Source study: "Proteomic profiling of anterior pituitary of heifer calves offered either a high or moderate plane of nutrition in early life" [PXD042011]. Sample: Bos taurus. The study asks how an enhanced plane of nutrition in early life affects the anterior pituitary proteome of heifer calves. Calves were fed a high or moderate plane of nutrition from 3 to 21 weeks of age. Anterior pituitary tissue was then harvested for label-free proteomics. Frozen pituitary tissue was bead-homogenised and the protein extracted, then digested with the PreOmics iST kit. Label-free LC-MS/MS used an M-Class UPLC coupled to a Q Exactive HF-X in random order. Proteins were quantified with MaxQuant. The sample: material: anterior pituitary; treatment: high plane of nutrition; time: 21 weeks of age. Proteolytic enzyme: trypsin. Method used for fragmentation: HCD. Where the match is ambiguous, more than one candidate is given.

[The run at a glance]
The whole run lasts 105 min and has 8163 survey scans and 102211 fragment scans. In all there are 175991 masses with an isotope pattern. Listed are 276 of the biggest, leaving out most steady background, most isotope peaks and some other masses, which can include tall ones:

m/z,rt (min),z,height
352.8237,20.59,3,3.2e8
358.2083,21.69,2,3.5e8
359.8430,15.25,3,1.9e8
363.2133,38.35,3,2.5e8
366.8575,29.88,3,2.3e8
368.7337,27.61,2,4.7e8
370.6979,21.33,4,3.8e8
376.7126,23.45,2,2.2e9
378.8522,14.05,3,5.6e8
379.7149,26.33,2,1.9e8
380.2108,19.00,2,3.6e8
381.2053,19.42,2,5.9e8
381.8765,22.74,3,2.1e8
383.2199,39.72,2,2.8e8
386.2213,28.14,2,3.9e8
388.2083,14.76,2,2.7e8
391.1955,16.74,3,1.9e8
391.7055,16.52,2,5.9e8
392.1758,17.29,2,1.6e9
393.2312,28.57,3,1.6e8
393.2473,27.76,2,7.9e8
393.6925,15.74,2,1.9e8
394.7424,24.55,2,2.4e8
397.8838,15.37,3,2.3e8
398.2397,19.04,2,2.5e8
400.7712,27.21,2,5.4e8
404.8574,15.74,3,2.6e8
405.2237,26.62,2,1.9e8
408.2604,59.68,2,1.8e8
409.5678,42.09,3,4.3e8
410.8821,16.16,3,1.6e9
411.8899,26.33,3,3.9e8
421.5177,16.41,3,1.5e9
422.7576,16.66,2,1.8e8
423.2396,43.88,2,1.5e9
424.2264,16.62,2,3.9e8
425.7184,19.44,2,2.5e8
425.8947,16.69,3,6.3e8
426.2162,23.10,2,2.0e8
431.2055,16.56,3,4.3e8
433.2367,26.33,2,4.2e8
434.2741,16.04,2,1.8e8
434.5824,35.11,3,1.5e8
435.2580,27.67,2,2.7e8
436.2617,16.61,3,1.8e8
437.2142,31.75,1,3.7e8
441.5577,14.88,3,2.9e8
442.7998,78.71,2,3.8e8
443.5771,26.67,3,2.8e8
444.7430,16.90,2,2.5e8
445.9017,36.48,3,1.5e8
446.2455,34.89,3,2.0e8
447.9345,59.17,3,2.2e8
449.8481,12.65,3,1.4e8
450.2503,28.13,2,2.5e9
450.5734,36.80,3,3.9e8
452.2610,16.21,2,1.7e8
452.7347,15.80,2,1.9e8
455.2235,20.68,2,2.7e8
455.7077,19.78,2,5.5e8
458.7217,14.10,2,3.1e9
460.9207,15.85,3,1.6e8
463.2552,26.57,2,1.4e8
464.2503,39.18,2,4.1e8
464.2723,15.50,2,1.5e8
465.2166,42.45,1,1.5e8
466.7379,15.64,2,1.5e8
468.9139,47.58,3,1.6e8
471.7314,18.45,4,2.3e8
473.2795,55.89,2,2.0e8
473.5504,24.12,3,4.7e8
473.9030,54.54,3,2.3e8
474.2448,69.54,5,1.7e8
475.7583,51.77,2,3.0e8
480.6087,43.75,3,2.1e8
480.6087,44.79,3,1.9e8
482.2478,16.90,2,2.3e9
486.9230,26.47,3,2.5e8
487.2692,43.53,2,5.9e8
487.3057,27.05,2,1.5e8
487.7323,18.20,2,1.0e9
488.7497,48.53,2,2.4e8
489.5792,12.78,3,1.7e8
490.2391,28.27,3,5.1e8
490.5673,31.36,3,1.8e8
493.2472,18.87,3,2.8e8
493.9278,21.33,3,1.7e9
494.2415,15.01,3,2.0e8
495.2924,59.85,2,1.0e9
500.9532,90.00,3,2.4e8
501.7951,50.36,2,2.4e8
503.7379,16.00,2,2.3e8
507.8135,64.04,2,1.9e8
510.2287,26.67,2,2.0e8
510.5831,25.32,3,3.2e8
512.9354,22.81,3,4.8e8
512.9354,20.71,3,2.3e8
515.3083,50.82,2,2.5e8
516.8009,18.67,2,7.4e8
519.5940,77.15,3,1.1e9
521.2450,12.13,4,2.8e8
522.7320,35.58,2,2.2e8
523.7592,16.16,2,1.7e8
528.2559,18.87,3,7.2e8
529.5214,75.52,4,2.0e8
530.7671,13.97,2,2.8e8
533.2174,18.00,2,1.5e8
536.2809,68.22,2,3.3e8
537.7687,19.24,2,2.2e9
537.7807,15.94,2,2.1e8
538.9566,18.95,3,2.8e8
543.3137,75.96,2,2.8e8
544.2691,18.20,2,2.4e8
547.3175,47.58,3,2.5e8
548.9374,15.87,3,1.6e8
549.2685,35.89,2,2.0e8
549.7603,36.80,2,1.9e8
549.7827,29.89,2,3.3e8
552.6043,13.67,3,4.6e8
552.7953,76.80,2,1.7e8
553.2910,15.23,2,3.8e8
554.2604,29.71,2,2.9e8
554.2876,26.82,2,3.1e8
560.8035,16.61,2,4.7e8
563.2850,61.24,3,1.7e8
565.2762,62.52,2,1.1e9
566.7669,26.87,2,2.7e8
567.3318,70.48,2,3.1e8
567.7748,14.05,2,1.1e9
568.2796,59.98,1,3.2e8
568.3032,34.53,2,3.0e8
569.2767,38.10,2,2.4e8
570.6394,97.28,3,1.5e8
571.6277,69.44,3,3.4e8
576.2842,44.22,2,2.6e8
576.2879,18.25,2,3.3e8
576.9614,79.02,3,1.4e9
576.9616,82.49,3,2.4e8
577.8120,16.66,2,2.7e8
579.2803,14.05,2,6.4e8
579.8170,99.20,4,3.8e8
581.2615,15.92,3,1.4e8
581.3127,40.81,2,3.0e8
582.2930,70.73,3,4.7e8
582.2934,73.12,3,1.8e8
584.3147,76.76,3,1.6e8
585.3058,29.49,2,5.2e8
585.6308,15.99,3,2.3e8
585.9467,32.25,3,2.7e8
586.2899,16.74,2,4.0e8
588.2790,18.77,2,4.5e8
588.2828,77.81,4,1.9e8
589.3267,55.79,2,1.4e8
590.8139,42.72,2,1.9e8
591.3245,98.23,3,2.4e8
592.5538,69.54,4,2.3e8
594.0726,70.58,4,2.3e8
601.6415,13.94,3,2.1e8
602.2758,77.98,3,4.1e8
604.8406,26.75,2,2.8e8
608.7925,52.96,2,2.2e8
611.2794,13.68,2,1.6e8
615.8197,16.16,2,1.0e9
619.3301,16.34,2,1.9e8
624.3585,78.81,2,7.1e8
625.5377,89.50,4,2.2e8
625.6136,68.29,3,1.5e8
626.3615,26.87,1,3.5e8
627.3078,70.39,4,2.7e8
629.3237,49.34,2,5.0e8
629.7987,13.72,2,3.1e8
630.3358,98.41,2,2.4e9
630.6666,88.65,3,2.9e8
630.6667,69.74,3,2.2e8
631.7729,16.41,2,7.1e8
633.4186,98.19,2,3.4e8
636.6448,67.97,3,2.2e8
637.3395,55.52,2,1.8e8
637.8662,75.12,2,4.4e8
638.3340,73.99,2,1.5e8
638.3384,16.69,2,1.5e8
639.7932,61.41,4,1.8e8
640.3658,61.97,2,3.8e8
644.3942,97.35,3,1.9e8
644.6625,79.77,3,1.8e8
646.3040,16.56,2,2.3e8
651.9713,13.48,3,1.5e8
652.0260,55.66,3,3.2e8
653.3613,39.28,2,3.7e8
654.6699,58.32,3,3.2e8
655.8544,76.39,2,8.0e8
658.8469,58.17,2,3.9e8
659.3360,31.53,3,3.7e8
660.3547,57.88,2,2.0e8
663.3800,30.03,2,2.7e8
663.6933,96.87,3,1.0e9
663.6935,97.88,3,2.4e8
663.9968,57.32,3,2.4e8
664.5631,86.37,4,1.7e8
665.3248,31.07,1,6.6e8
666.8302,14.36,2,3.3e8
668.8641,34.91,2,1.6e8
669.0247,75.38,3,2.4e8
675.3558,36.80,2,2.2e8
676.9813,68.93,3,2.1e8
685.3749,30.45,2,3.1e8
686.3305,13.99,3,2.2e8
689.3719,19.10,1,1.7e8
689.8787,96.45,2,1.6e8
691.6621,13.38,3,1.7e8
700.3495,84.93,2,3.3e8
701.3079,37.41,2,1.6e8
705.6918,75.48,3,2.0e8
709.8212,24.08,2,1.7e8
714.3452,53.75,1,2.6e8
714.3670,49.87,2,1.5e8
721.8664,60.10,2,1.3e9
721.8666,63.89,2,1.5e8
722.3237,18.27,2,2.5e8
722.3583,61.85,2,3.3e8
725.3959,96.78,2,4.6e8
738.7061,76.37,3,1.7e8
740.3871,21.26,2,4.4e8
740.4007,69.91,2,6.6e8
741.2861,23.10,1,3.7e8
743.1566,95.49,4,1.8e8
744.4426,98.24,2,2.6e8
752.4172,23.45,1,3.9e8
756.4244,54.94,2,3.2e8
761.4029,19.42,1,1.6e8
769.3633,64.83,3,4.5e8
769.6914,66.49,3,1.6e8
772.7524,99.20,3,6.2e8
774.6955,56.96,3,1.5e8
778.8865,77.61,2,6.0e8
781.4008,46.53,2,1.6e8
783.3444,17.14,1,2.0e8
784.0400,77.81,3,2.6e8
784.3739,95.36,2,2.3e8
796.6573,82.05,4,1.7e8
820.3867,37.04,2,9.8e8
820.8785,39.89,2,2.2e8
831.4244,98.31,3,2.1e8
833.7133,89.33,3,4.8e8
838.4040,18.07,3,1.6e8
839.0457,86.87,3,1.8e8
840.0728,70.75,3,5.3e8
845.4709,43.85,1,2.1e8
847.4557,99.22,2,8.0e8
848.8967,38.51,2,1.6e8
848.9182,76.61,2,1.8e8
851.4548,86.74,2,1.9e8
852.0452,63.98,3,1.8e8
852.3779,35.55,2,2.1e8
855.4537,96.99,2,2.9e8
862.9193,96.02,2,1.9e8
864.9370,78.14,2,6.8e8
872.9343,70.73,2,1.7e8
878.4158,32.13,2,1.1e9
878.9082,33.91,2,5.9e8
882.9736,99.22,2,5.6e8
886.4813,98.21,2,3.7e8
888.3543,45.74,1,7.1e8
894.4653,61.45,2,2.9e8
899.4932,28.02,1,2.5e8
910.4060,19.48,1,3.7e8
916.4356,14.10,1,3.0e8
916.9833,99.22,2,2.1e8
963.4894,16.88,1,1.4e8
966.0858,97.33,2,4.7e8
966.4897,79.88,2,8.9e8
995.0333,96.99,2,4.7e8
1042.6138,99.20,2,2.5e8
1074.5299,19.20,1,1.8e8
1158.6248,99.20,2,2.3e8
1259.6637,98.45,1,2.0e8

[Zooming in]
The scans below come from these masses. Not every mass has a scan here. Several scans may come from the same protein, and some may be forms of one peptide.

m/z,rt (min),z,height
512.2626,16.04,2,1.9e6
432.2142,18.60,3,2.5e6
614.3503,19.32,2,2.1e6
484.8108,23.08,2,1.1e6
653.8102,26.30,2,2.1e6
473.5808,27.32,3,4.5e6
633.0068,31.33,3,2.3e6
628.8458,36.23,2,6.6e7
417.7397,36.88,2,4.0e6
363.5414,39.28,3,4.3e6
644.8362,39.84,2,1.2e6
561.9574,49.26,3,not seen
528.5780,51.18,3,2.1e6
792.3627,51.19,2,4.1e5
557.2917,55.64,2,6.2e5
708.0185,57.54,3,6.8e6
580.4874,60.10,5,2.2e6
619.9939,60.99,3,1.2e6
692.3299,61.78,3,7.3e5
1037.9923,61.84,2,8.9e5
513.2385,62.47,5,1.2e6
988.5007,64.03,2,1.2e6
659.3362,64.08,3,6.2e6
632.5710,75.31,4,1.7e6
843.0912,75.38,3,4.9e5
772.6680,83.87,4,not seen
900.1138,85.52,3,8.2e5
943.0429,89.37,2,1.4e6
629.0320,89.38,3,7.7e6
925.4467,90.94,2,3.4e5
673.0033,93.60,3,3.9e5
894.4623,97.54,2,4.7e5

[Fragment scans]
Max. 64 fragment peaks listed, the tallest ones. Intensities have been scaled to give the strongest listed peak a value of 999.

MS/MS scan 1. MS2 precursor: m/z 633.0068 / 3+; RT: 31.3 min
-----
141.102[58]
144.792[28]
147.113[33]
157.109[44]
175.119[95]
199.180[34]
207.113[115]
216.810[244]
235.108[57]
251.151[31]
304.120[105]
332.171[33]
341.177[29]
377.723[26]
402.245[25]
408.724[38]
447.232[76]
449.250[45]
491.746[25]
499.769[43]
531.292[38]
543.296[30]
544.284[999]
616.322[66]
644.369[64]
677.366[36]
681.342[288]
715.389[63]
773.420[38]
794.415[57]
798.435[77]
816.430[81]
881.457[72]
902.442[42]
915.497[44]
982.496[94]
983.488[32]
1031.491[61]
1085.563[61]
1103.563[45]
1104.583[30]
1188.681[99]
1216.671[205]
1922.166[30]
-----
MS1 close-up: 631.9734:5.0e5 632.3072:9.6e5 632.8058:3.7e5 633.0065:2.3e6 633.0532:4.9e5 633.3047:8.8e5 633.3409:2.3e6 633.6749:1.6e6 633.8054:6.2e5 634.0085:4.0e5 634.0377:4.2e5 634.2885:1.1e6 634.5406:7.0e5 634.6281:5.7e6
What each peak is:
y1 +R 175.119
y5 447.232
y6 +P 544.284
y7 +H 681.342
y7 2+ 341.177
y8 +L 794.415
y9 +S 881.457
y10 +T 982.496
b6 616.322
b7 +V 715.389
b8 +T 816.430
b8 2+ 408.724
b9 +V 915.497
b11 +TS 1103.563
b12 +L 1216.671
b13 2+ +H 677.366
y1-H2O 157.109
y7-H2O 2+ 332.171
b8-H2O 798.435
b9-H2O 2+ 449.250
b10-H2O 2+ 499.769
b11-H2O 1085.563
b11-H2O 2+ 543.296
int AY-CO 207.113
int AY 235.108
int LH 251.151
Hits:
1. RPAYGAVTVTSLHPGGSAR | very high, 99%
Protein: Seizure protein 6 homolog (SEZ6, A0JNA2)

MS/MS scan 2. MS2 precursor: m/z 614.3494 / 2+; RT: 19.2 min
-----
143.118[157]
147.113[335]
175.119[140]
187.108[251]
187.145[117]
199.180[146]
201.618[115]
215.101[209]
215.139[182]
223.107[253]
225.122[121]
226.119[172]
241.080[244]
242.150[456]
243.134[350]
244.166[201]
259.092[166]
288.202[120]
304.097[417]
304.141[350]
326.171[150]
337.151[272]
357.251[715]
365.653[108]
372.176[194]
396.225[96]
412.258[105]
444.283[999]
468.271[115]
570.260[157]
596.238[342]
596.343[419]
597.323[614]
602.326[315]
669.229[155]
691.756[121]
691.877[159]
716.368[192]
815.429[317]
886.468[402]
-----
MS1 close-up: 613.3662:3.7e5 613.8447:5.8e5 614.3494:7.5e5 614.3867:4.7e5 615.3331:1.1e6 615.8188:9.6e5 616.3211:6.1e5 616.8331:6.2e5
What each peak is:
y1 +K 147.113
y5 602.326
y6 +N 716.368
y7 +V 815.429
y8 +A 886.468
b3 +GAL 242.150
b5 +VA 412.258
Hits:
1. GALVAVNPSDRK via the M+1 peak | very high, 99%
Protein: Thiopurine S-methyltransferase (TPMT, Q17QQ2)

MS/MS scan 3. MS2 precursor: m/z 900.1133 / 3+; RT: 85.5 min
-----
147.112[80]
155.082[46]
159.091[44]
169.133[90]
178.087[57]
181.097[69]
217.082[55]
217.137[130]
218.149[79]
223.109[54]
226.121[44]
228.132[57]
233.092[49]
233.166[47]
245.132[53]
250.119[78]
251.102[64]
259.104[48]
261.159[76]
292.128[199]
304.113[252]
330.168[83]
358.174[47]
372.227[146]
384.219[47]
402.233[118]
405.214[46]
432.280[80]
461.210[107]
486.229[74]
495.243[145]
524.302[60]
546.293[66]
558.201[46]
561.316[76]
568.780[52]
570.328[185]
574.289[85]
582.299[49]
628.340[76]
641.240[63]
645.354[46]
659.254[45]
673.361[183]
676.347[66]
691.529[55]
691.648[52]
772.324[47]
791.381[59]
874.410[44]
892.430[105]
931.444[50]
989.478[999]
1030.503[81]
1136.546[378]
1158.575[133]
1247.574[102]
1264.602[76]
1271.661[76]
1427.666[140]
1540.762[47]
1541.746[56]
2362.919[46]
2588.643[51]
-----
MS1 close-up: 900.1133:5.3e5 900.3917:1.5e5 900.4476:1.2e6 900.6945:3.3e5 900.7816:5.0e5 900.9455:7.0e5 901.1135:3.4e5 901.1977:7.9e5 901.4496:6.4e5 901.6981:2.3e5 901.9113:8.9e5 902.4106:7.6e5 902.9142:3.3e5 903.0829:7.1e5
What each peak is:
y1 +K 147.112
y2 +A 218.149
y4 +TI 432.280
y5 +E 561.316
y6 +D 676.347
y7 +D 791.381
y8 +T 892.430
y9 +P 989.478
y9 2+ 495.243
y10 +F 1136.546
y10 2+ 568.780
y11 +Q 1264.602
y12 +Y 1427.666
y13 +I 1540.762
b2 +LM 245.132
b4 +SE 461.210
b5 +L 574.289
b6 +V 673.361
b9 +SNG 931.444
b11 +VQ 1158.575
b12 +I 1271.661
y6-NH3 2+ 330.168
y8-H2O 874.410
y9-H2O 2+ 486.229
y11-NH3 1247.574
a2 217.137
a5 546.293
int SE 217.082
int VQ 228.132
int SNG 259.104
int YQ 292.128
int VSNG 358.174
int QIY 405.214
int PTDDE 558.201
int PTDDET 659.254
Hits:
1. LMSELVSNGVQIYQFPTDDETIAK | very high, 99%
Protein: Septin-10 (SEPTIN10, Q2KJB1)

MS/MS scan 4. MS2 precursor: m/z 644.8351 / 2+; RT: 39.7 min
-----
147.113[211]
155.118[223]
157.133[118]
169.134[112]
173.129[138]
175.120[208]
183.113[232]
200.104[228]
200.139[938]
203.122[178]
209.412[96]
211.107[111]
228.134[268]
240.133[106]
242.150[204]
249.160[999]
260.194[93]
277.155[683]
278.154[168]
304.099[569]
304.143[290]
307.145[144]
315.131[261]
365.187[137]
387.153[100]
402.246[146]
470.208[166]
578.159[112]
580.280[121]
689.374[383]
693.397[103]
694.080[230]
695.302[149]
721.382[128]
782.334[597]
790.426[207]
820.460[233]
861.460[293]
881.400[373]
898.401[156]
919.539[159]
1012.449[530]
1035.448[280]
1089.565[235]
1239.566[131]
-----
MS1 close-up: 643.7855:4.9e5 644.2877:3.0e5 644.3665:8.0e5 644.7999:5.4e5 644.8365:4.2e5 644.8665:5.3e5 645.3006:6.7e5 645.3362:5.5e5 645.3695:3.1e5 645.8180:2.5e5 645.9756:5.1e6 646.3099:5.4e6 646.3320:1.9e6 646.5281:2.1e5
What each peak is:
y1 +R 175.120
y6 689.374
y7 +T 790.426
y8 +A 861.460
y10 +DL 1089.565
b2 +AQ 200.104
b3 +D 315.131
Hits:
1. AQDLATPQAFAR | very high, 99%
Protein: NAD-dependent protein deacylase sirtuin-5, mitochondrial (SIRT5, Q3ZBQ0)

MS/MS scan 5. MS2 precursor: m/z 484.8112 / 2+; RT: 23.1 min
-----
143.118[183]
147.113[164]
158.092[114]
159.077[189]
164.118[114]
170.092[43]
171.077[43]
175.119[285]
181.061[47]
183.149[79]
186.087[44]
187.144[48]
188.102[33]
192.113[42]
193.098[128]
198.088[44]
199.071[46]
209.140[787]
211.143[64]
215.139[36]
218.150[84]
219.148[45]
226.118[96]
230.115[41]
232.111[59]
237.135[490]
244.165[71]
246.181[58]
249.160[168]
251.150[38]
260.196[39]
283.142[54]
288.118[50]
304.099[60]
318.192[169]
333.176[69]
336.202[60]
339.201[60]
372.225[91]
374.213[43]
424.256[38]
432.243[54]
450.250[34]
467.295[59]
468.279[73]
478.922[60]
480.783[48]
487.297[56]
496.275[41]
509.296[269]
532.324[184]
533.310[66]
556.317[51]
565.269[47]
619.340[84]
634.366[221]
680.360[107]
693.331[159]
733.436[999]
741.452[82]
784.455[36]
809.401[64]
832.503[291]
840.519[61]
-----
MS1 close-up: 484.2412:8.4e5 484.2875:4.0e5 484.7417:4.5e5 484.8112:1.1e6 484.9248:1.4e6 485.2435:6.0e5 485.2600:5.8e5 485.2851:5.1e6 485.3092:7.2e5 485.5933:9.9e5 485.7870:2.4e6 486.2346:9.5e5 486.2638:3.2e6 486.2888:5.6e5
What each peak is:
y1 +K 147.113
y2 +V 246.181
y7 741.452
y8 +V 840.519
b2-NH3 211.143
Hits:
1. KVDAPIVVK | high, 90%
Protein: Rho guanine nucleotide exchange factor 16 (ARHGEF16, A0AAF6DLE6)
Apparently also in the isolation window: HVVFIAQR (2+, m/z 485.29): y1 175.119, b2 237.135, b3 336.202, y3 374.213, y4 487.297, y5 634.366, y6 733.436, y7 832.503

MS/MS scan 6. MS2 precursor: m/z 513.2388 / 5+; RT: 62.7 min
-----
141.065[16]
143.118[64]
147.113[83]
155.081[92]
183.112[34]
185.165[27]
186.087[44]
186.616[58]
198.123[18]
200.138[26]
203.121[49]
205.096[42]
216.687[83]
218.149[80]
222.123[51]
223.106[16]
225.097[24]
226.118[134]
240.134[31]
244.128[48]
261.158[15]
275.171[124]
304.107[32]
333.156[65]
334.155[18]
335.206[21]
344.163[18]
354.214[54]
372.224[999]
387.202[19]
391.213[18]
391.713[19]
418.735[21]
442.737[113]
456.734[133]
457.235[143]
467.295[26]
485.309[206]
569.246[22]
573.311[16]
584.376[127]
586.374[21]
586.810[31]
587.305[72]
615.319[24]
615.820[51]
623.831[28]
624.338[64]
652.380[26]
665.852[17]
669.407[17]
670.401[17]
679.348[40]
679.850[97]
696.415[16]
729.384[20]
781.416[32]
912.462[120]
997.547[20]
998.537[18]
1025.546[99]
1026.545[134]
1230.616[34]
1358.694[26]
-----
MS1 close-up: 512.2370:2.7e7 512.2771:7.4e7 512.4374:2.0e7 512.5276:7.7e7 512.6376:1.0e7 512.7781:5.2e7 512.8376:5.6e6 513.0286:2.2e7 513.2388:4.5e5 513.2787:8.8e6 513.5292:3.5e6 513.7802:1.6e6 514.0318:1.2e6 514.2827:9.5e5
What each peak is:
y1 +K 147.113
y2 +A 218.149
y3 +G 275.171
y4 +P 372.224
y4 2+ 186.616
y5 +I 485.309
y2-H2O 200.138
y4-H2O 354.214
int PGA 226.118
Hits:
1. DFFTEQN[Deamidated]LSYSEEPIM[Oxidation]EIPGAK | low, 55%
2. DFFTEQ[Deamidated]NLSYSEEPIM[Oxidation]EIPGAK | very low, 20%
3. DFFTEQNLSYSEEPIM[Oxidation]EIPGAK via the M+1 peak | very low, 10%
4. DFFTEQNLSYSEEP[Oxidation]IMEIPGAK via the M+1 peak | very low, 5%
Protein: Thiopurine S-methyltransferase (TPMT, Q17QQ2)

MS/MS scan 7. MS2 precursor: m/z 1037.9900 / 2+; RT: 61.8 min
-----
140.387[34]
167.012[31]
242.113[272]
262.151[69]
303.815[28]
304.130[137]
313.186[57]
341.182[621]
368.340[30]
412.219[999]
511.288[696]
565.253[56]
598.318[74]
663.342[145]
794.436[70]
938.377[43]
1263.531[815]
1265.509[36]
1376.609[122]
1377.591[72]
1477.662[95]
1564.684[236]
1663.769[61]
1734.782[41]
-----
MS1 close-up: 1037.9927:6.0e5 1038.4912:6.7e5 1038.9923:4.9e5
What each peak is:
y2 +SR 262.151
y5 +SSE 565.253
y8 +DEE 938.377
y11 +PVE 1263.531
y12 +L 1376.609
y13 +T 1477.662
y14 +S 1564.684
y15 +V 1663.769
y16 +A 1734.782
b2 +[Acetyl]-AQ 242.113
b3 +V 341.182
b4 +A 412.219
b5 +V 511.288
b6 +S 598.318
b8-H2O 794.436
a3 313.186
Hits:
1. [Acetyl]-AQVAVSTLPVEDEESSESR | very high, 99%
Protein: General transcription factor II-I (GTF2I, A7MB80)

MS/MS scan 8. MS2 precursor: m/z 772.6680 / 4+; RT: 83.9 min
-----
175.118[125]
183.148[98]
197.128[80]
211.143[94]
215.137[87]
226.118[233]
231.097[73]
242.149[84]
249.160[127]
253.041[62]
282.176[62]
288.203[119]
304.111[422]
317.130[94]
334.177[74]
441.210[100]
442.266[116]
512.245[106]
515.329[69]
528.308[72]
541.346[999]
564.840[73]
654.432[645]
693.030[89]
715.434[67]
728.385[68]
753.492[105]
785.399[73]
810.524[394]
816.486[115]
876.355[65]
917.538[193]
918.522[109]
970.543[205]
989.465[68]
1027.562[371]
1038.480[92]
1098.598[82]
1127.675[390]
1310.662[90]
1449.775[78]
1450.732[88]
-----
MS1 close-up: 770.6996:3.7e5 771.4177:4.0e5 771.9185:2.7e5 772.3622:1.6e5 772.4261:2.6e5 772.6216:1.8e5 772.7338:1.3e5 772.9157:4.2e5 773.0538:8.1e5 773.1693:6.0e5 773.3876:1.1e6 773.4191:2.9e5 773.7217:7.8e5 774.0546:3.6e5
What each peak is:
y1 +R 175.118
y2 +I 288.203
y4 +IN 515.329
y6 +TV 715.434
y7 +T 816.486
y8 +T 917.538
y10 +PL 1127.675
b8 1038.480
Hits:
1. [Acetyl]-MIKEEHEVAVLGAPQSQAPLTTTVINIR | high, 90%
Protein: Interferon-induced transmembrane protein 1 (A0A3Q1MA43)
Apparently also in the isolation window: LSLQNC[Carbamidomethyl]C[Carbamidomethyl]LTEAGC[Carbamidomethyl]GVLPGVLR (3+, m/z 773.05): b4 442.266, y5 541.346, y7 753.492, y9 970.543, y10 1027.562, y11 1098.598

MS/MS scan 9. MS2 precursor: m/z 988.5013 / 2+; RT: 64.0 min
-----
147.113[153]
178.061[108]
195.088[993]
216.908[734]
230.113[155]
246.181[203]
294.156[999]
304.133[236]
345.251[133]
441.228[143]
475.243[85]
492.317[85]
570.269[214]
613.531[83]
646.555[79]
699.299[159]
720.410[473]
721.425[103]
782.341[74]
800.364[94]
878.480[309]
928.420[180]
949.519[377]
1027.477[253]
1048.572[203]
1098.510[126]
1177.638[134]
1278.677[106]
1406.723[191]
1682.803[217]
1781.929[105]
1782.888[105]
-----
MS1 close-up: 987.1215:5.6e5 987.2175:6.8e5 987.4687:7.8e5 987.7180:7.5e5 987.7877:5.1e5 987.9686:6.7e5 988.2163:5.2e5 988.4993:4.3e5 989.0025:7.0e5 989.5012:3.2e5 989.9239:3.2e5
What each peak is:
y1 +K 147.113
y2 +V 246.181
y3 +V 345.251
y4 +F 492.317
y6 +PM 720.410
y8 +GT 878.480
y9 +A 949.519
y10 +V 1048.572
y13 +ETQ 1406.723
y16 +VFE 1781.929
b2 +GH 195.088
b3 +V 294.156
b4 +F 441.228
b5 +E 570.269
b6 +E 699.299
b7 +T 800.364
b8 +Q 928.420
b9 +V 1027.477
b10 +A 1098.510
b7-H2O 782.341
int TQ 230.113
Hits:
1. GHVFEETQVAGTPMFVVK | very high, 99%
Protein: Elongation factor 2 (EEF2, Q3SYU2)

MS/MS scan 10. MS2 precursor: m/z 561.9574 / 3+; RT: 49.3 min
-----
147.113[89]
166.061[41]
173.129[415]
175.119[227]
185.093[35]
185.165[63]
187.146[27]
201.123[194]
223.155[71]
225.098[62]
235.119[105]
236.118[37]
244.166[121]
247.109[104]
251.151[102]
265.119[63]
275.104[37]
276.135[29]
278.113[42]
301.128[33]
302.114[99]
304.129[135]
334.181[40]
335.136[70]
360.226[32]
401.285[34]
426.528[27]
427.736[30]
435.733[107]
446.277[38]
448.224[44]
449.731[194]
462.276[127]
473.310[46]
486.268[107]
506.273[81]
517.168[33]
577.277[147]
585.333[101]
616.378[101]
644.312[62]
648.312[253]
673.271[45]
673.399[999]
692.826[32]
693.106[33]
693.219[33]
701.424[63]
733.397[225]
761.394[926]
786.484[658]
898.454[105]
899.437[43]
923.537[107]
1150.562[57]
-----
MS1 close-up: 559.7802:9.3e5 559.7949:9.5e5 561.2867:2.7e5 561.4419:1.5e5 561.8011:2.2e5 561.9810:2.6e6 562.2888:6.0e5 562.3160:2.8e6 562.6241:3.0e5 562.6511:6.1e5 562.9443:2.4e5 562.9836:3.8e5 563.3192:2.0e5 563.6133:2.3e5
What each peak is:
y1 +K 147.113
y2 +P 244.166
y5 +GAN 486.268
y6 +V 585.333
y10 1150.562
y11 2+ +H 644.312
b2 +SL 201.123
a2 173.129
Hits:
1. SLVPHYC[Carbamidomethyl]ELVGANPK | very high, 99%
Protein: N-terminal kinase-like protein (SCYL1, A6QLH6)
Apparently also in the isolation window: RYQEALHLGSQLLR (3+, m/z 561.98): y1 175.119, y3 401.285, b4 577.277, y5 616.378, b5 648.312, y6 673.399, b6 761.394, y7 786.484, b7 898.454, y8 923.537

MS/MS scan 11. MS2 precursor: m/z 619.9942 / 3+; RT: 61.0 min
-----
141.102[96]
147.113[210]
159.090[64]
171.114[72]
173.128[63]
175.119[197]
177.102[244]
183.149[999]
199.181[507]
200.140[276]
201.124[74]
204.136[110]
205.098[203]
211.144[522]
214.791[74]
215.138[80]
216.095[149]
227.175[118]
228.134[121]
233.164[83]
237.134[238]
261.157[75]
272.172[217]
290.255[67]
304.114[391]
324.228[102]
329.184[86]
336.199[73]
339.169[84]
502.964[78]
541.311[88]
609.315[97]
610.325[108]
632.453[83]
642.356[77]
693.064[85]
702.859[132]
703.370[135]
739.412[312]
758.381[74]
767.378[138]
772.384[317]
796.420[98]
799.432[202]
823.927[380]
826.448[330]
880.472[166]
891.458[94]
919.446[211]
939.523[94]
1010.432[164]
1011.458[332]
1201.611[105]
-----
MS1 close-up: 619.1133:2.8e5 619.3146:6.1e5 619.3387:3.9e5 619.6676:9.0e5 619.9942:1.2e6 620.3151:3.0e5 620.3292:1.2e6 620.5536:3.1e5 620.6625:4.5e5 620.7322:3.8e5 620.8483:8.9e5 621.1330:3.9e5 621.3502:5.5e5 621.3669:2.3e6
What each peak is:
y1 +K 147.113
y5 541.311
y6 +T 642.356
y7 +P 739.412
y8 +S 826.448
y9 +I 939.523
b2 +VH 237.134
b3 +V 336.199
b5 +C[Carbamidomethyl]L 609.315
b6 +Y 772.384
b7 +F 919.446
a7 891.458
Hits:
1. VHVC[Carbamidomethyl]LYFISPTGHSLK | very high, 99%
Protein: Septin-10 (SEPTIN10, Q2KJB1) (or a close relative)

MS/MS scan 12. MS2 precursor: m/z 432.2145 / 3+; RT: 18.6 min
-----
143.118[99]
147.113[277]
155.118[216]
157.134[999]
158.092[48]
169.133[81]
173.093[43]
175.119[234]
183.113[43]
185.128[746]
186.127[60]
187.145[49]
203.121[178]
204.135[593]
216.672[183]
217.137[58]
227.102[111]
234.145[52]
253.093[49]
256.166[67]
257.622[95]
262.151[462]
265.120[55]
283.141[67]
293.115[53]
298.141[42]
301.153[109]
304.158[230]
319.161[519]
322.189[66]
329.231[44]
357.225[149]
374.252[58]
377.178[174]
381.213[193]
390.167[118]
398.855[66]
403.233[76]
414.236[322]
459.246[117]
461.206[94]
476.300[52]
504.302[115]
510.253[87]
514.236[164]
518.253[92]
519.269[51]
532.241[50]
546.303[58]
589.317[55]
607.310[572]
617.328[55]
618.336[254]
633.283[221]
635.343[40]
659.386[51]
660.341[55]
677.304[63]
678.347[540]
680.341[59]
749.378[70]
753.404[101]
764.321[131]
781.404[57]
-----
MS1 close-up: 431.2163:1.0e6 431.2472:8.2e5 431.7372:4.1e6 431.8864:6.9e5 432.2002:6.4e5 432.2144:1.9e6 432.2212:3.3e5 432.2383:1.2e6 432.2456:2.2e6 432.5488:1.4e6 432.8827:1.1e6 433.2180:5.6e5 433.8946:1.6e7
What each peak is:
y1 +R 175.119
y2 +S 262.151
y3 +D 377.178
y4 +H 514.236
y4 2+ 257.622
y5 +Y 677.304
b3 +RSL 357.225
b5 +FN 618.336
b6 +Y 781.404
y1-NH3 158.092
a3 329.231
a6 753.404
Hits:
1. RSLFNYHDSR | very high, 99%
Protein: Septin-10 (SEPTIN10, Q2KJB1)
Apparently also in the isolation window: ALAPEYAK (2+, m/z 431.74): y1 147.113, b2 185.128, b3 256.166, y3 381.213, y4 510.253, y5 607.310, y6 678.347

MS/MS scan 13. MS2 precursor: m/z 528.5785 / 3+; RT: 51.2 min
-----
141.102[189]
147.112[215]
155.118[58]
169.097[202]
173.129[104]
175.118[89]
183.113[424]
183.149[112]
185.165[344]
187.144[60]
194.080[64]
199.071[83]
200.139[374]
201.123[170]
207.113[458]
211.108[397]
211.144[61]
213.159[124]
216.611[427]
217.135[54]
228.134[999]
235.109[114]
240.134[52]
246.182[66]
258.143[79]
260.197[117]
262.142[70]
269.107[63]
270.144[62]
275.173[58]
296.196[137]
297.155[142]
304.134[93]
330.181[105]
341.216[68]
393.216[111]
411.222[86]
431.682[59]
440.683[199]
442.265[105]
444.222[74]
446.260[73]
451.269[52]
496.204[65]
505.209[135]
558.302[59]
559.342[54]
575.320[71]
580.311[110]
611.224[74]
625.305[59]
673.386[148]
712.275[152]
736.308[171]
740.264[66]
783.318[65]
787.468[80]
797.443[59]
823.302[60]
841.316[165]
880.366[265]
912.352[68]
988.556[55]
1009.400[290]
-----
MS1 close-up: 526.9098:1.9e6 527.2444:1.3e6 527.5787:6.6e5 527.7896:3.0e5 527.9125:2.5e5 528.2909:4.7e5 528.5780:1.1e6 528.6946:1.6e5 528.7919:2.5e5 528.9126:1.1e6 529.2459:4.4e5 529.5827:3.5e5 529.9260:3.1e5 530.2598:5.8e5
What each peak is:
y1 +K 147.112
y2 +Q 275.173
y4 +GC[Glutathione] 740.264
y5 +T 841.316
y6 +A 912.352
y7 +P 1009.400
y7 2+ 505.209
b2 +LN 228.134
b3 +I 341.216
b5 +SF 575.320
y2-NH3 258.143
y5-H2O 823.302
y7-H2O 2+ 496.204
b2-NH3 211.108
b4-NH3 411.222
b5-NH3 558.302
a2 200.139
int PAT 270.144
Hits:
1. LNISFPATGC[Glutathione]QK | high, 90%
Protein: Small ribosomal subunit protein eS6 (RPS6, Q5E995)

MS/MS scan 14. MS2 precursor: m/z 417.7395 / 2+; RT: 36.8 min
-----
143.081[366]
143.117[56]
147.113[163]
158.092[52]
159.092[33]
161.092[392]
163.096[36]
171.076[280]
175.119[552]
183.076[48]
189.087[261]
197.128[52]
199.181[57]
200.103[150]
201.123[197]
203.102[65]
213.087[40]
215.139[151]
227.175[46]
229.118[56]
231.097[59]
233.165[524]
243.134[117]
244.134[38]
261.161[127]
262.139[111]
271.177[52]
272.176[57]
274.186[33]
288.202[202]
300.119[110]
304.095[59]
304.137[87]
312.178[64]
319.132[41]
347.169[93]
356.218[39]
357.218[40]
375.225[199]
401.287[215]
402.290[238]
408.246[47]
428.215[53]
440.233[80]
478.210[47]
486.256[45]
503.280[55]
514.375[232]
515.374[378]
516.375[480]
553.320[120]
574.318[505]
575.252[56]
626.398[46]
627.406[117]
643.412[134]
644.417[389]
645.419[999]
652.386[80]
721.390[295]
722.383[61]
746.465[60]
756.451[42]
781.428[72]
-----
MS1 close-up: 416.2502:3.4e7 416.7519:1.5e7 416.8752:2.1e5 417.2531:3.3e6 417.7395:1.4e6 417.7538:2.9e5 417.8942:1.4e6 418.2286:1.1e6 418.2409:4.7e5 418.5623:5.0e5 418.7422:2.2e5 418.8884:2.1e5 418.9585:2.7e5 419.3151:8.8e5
What each peak is:
y1 +K 147.113
y2 +D 262.139
y3 +L 375.225
y4 +Q 503.280
y5 +A 574.318
y6 +F 721.390
b2 +LF 261.161
y2-H2O 244.134
y3-H2O 357.218
y4-NH3 486.256
a2 233.165
int FAQ 347.169
int AQLD 428.215
Hits:
1. LFAQLDK | very high, 99%
Protein: Lambda-crystallin homolog (CRYL1, Q8SPX7)
Apparently also in the isolation window: LEDLEVIQHR (3+, m/z 417.89): y1 175.119, b2 243.134, y2 312.178, y3 440.233, y4 553.320, y5 652.386, y6 781.428

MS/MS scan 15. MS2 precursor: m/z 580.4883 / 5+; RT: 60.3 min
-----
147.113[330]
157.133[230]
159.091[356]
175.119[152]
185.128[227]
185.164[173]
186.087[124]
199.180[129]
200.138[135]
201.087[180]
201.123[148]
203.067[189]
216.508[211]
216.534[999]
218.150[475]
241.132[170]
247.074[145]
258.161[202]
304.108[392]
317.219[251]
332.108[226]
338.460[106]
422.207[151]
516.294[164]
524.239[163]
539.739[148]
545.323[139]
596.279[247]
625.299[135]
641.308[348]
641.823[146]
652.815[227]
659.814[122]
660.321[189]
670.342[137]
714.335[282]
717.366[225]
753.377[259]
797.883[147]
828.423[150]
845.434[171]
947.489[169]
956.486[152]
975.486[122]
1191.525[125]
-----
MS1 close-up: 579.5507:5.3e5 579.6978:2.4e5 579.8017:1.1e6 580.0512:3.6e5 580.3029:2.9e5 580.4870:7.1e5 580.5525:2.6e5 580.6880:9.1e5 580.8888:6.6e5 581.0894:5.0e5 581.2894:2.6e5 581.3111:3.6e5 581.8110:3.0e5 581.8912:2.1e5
What each peak is:
y1 +K 147.113
y2 +A 218.150
y3 +V 317.219
y5 +LD 545.323
y7 +GD 717.366
y8 +Q 845.434
y12 2+ 641.308
y15 2+ +AEI 797.883
b9 2+ 539.739
b10 2+ +I 596.279
b11 2+ +I 652.815
y2-H2O 200.138
y2-NH3 201.123
y8-NH3 828.423
y14-H2O 2+ 753.377
a2 258.161
immonium W 159.091
Hits:
1. WVGGHHPC[Carbamidomethyl]FIIAEIGQNHQGDLDVAK | high, 90%
Protein: N-acetylneuraminate-9-phosphate synthase (NANS, Q1RMX7)

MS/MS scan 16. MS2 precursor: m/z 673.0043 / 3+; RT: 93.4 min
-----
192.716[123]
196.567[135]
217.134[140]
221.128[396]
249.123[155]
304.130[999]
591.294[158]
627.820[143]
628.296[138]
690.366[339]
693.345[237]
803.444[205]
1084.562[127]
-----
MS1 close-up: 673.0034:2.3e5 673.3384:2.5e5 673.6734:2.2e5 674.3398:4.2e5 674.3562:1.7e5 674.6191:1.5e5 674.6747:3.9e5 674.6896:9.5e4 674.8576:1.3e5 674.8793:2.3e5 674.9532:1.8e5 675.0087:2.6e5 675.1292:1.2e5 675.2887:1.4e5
What each peak is:
y5 591.294
y6 +V 690.366
y7 +I 803.444
b2 +TF 249.123
a2 221.128
Hits:
1. TFYKPDWFEIVESEVK | high, 90%
Protein: Pyruvate dehydrogenase phosphatase regulatory subunit, mitochondrial (PDPR, O46504)

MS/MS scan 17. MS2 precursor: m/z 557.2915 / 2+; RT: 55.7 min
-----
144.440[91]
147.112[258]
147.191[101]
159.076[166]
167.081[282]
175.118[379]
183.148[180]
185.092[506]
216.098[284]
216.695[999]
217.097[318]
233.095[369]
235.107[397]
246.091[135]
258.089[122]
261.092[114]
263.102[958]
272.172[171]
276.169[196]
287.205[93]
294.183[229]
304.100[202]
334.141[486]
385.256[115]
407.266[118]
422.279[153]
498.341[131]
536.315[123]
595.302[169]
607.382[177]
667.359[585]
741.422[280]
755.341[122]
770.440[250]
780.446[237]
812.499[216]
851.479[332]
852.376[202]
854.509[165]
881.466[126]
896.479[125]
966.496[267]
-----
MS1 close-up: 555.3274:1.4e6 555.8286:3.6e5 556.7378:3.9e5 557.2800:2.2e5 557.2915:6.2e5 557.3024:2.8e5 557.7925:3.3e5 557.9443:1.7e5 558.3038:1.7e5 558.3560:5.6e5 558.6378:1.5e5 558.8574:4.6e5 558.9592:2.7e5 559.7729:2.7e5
What each peak is:
y1 +K 147.112
y3 +FK 422.279
y4 +N 536.315
y5 +M 667.359
y6 +I 780.446
y7 +A 851.479
y8 +D 966.496
b2 +FD 263.102
b3 +A 334.141
a2 235.107
Hits:
1. FDAIMNFKK | very high, 98%
Protein: Elongation factor 2 (EEF2, Q3SYU2)

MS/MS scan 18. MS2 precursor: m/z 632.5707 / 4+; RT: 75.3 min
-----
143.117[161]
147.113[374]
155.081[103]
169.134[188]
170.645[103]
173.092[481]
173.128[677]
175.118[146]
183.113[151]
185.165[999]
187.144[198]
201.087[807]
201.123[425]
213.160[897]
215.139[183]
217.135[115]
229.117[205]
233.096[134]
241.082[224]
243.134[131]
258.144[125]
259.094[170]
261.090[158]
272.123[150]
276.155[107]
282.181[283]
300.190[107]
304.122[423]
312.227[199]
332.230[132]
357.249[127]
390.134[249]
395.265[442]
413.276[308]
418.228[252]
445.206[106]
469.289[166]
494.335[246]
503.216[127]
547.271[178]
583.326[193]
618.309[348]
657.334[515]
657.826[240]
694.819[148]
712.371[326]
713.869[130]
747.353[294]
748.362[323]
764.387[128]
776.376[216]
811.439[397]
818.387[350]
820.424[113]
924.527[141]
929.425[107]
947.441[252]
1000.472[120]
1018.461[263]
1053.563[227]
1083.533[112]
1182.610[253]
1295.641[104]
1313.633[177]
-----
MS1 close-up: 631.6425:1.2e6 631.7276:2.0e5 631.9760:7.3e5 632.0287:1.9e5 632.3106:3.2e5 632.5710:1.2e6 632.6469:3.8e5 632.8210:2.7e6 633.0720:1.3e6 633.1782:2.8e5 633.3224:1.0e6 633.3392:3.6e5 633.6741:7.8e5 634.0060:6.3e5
What each peak is:
y1 +K 147.113
y3 +GK 332.230
y4 +H 469.289
y5 +N 583.326
y6 +E 712.371
y7 +V 811.439
y8 +L 924.527
y9 +E 1053.563
y10 +E 1182.610
y11 +M 1313.633
y11 2+ 657.334
y12 2+ +I 713.869
y13 2+ +T 764.387
b2 +VL 213.160
b3 +V 312.227
b4 +T 413.276
b9 1000.472
y11-H2O 1295.641
b4-H2O 395.265
b5-H2O 494.335
b10-H2O 1083.533
a2 185.165
int VT-CO 173.128
int VT-H2O 183.113
int TI-CO 187.144
int VT 201.123
int TI 215.139
int VE 229.117
int ME-CO 233.096
int EE-H2O 241.082
int EL 243.134
int EE 259.094
int ME 261.090
int VTV-H2O 282.181
int VTV 300.190
int MEE 390.134
int IMEE 503.216
Hits:
1. VLVTVEEDDTIMEELVENHGKK | very high, 99%
Protein: N-acetylneuraminate-9-phosphate synthase (NANS, Q1RMX7)
Apparently also in the isolation window: AELEYGLVAEAEAEAAEK (3+, m/z 631.64): b2 201.087, y2 276.155, y4 418.228, y5 547.271, y6 618.309, y7 747.353, b7 776.376, y8 818.387, y10 1018.461

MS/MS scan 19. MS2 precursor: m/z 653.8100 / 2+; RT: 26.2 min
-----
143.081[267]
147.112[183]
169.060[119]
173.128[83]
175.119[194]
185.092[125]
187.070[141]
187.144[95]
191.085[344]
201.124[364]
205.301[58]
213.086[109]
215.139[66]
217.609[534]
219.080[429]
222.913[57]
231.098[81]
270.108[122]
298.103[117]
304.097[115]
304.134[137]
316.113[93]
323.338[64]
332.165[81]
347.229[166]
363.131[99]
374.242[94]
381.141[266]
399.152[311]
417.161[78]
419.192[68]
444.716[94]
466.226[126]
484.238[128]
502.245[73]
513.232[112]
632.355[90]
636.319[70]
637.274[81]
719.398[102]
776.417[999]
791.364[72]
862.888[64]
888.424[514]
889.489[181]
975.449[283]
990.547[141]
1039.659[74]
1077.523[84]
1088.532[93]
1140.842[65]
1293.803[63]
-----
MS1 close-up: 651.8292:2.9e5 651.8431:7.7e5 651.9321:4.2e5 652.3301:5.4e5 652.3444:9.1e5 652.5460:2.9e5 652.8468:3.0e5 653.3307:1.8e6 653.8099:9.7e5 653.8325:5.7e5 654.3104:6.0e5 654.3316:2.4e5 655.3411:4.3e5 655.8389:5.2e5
What each peak is:
y1 +K 147.112
y8 791.364
y9 +P 888.424
y9 2+ 444.716
y10 +S 975.449
y11 +I 1088.532
b2 +SM 219.080
b3 +I 332.165
b4 +S 419.192
a2 191.085
Hits:
1. SMISPSGSC[Carbamidomethyl]GPVK | high, 90%
Protein: General transcription factor II-I (GTF2I, A7MB80)
Apparently also in the isolation window: EGETIGSGEVTVK (2+, m/z 653.33): b2 187.070, b3 316.113, y3 347.229, b4 417.161, y8 776.417, y10 990.547

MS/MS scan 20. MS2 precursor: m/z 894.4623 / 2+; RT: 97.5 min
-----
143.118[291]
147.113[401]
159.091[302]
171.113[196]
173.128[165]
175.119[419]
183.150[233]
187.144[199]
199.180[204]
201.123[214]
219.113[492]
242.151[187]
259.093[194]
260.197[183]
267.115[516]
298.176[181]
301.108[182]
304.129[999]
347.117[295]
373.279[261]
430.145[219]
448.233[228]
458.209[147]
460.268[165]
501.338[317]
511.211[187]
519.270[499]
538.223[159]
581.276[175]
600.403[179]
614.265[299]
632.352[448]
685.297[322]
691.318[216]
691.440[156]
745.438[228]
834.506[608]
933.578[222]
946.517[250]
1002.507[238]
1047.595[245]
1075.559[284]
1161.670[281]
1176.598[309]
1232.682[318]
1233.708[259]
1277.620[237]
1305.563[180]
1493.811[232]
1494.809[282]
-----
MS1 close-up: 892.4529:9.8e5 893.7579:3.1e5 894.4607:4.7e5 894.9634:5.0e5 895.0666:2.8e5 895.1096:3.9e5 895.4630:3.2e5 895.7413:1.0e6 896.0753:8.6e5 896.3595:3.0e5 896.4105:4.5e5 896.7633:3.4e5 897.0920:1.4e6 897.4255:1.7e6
What each peak is:
y1 +K 147.113
y2 +L 260.197
y3 +L 373.279
y5 +GA 501.338
y6 +V 600.403
y8 +SF 834.506
y9 +V 933.578
y11 +NN 1161.670
y12 +A 1232.682
y15 +GGF 1493.811
a2 267.115
int GAL 242.151
y15 iso1 1494.809
Hits:
1. YMGGFANNVSFVGALLK | very high, 99%
Protein: NADH dehydrogenase [ubiquinone] 1 beta subcomplex subunit 3 (NDUFB3, Q02365)

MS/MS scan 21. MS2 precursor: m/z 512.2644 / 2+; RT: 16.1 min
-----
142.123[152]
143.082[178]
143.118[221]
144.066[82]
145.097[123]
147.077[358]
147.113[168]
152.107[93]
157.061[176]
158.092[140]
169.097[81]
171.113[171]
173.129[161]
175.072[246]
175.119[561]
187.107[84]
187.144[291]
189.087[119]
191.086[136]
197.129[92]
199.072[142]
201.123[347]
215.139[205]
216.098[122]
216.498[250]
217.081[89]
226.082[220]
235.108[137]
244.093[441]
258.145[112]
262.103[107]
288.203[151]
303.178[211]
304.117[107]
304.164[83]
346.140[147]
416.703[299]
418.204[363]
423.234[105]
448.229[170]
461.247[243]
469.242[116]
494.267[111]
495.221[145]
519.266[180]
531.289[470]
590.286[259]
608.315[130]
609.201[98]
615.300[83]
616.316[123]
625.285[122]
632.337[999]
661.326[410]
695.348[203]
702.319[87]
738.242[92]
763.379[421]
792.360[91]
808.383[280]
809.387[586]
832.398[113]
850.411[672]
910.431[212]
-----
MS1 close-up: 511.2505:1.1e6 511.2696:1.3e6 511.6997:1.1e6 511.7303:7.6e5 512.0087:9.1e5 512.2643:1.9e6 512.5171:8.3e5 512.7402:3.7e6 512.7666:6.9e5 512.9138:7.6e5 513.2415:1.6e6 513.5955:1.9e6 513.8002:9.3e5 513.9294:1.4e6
What each peak is:
y1 +R 175.119
y3 +TF 423.234
y4 +A 494.267
y5 +N 608.315
y6 +S 695.348
y7 +N 809.387
y8 +T 910.431
b2 +LT 215.139
y1-NH3 158.092
y7-NH3 792.360
b2-H2O 197.129
a2 187.144
Hits:
1. LTNSNATFR | very high, 99%
Protein: Rho guanine nucleotide exchange factor 16 (ARHGEF16, A0AAF6DLE6)

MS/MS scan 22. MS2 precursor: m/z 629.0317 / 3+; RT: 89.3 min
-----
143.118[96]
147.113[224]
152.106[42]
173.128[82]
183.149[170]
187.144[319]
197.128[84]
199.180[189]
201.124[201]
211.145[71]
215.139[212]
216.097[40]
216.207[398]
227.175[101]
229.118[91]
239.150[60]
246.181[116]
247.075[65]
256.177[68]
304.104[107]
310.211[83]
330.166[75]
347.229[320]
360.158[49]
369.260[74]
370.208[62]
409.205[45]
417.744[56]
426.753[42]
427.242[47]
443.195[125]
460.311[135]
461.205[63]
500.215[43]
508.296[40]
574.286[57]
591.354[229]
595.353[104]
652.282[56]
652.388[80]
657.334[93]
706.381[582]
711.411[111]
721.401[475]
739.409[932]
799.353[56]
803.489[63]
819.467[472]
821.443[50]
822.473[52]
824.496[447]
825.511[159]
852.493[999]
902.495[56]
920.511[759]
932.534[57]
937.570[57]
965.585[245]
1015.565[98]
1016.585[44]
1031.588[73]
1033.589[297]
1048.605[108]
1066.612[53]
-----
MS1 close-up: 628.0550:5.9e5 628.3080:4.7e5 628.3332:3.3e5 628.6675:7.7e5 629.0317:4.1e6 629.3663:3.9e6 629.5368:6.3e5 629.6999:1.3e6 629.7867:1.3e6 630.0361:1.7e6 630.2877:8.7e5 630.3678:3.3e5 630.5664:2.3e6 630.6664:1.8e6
What each peak is:
y1 +K 147.113
y2 +V 246.181
y3 +T 347.229
y4 +L 460.311
y5 +M 591.354
y6 +D 706.381
y7 +L 819.467
y8 +T 920.511
y9 +L 1033.589
b2 +VR 256.177
b3 +I 369.260
b5 +PE 595.353
b7 +GS 739.409
b7 2+ 370.208
b8 +I 852.493
b8 2+ 426.753
b9 +L 965.585
b10 +T 1066.612
y8-H2O 902.495
y9-H2O 2+ 508.296
b2-NH3 239.150
b7-H2O 721.401
b8-H2O 2+ 417.744
b10-H2O 1048.605
a7 711.411
a8 824.496
int SI-CO 173.128
int IP-CO 183.149
int LT-CO 187.144
int LT-H2O 197.128
int IL-CO 199.180
int SI 201.124
int IP 211.145
int LT 215.139
int IL 227.175
int LD 229.118
int DM 247.075
int TLD 330.166
int LDM 360.158
int TLDM 461.205
Hits:
1. VRIPEGSILTLDMLTVK | very high, 99%
Protein: N-acetylneuraminate-9-phosphate synthase (NANS, Q1RMX7)

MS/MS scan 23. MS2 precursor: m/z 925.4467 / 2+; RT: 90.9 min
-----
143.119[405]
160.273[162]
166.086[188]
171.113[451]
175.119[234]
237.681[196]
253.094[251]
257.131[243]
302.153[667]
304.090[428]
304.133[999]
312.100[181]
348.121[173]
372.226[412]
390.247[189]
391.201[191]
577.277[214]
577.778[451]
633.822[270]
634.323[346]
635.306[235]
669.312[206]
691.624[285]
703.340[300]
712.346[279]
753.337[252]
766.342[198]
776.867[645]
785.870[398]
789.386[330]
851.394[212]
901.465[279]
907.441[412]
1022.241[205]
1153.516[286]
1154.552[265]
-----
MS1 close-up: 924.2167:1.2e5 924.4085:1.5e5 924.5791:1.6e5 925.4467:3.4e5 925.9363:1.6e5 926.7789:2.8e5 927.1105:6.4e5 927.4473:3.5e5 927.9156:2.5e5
What each peak is: -
Hits: unidentified

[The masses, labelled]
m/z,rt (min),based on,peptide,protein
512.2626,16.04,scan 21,LTNSNATFR,ARHGEF16
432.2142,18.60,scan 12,RSLFNYHDSR,SEPTIN10
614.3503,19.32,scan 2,GALVAVNPSDRK via the M+1 peak,TPMT
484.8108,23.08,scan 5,KVDAPIVVK,ARHGEF16
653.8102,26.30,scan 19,SMISPSGSC[Carbamidomethyl]GPVK,GTF2I
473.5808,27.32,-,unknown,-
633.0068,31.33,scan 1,RPAYGAVTVTSLHPGGSAR,SEZ6
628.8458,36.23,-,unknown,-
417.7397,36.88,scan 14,LFAQLDK,CRYL1
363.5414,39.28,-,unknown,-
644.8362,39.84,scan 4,AQDLATPQAFAR,SIRT5
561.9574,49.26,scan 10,SLVPHYC[Carbamidomethyl]ELVGANPK,SCYL1
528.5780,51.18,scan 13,LNISFPATGC[Glutathione]QK,RPS6
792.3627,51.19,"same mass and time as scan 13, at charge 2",LNISFPATGC[Glutathione]QK,RPS6
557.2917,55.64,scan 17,FDAIMNFKK,EEF2
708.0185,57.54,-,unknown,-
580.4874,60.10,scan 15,WVGGHHPC[Carbamidomethyl]FIIAEIGQNHQGDLDVAK,NANS
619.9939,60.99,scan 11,VHVC[Carbamidomethyl]LYFISPTGHSLK,SEPTIN10 (or a close relative)
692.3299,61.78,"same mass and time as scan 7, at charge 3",[Acetyl]-AQVAVSTLPVEDEESSESR,GTF2I
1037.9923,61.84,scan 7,[Acetyl]-AQVAVSTLPVEDEESSESR,GTF2I
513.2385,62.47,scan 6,DFFTEQN[Deamidated]LSYSEEPIM[Oxidation]EIPGAK (modification uncertain),TPMT
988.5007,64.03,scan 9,GHVFEETQVAGTPMFVVK,EEF2
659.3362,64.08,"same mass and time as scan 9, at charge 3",GHVFEETQVAGTPMFVVK,EEF2
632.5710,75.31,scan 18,VLVTVEEDDTIMEELVENHGKK,NANS
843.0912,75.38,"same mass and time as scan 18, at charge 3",VLVTVEEDDTIMEELVENHGKK,NANS
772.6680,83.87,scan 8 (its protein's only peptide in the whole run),[Acetyl]-MIKEEHEVAVLGAPQSQAPLTTTVINIR,Interferon-induced transmembrane protein 1 (A0A3Q1MA43) (rests on one peptide)
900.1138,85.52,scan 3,LMSELVSNGVQIYQFPTDDETIAK,SEPTIN10
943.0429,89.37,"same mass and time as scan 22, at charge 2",VRIPEGSILTLDMLTVK,NANS
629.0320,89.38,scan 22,VRIPEGSILTLDMLTVK,NANS
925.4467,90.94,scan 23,unknown,-
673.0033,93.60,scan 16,TFYKPDWFEIVESEVK,PDPR
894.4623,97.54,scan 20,YMGGFANNVSFVGALLK,NDUFB3

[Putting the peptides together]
- Scans 2 and 6: 2 peptides of Thiopurine S-methyltransferase (TPMT, Q17QQ2). These scans cover residues 98-119 and 153-164 of its 245 residues.
- Scans 3, 11 and 12: 3 peptides of Septin-10 (SEPTIN10, Q2KJB1). These scans cover residues 161-186 and 224-247 of its 453 residues. 1 of the peptides could also come from a close relative.
- Scans 5 and 21: 2 peptides of Rho guanine nucleotide exchange factor 16 (ARHGEF16, A0AAF6DLE6). These scans cover residues 244-252 and 389-397 of its 707 residues.
- Scans 7 and 19: 2 peptides of General transcription factor II-I (GTF2I, A7MB80). These scans cover residues 2-20 and 207-219 of its 978 residues.
- Scans 9 and 17: 2 peptides of Elongation factor 2 (EEF2, Q3SYU2). These scans cover residues 301-309 and 768-785 of its 858 residues.
- Scans 15, 18 and 22: 3 peptides of N-acetylneuraminate-9-phosphate synthase (NANS, Q1RMX7). These scans cover residues 12-37, 299-315 and 335-356 of its 359 residues.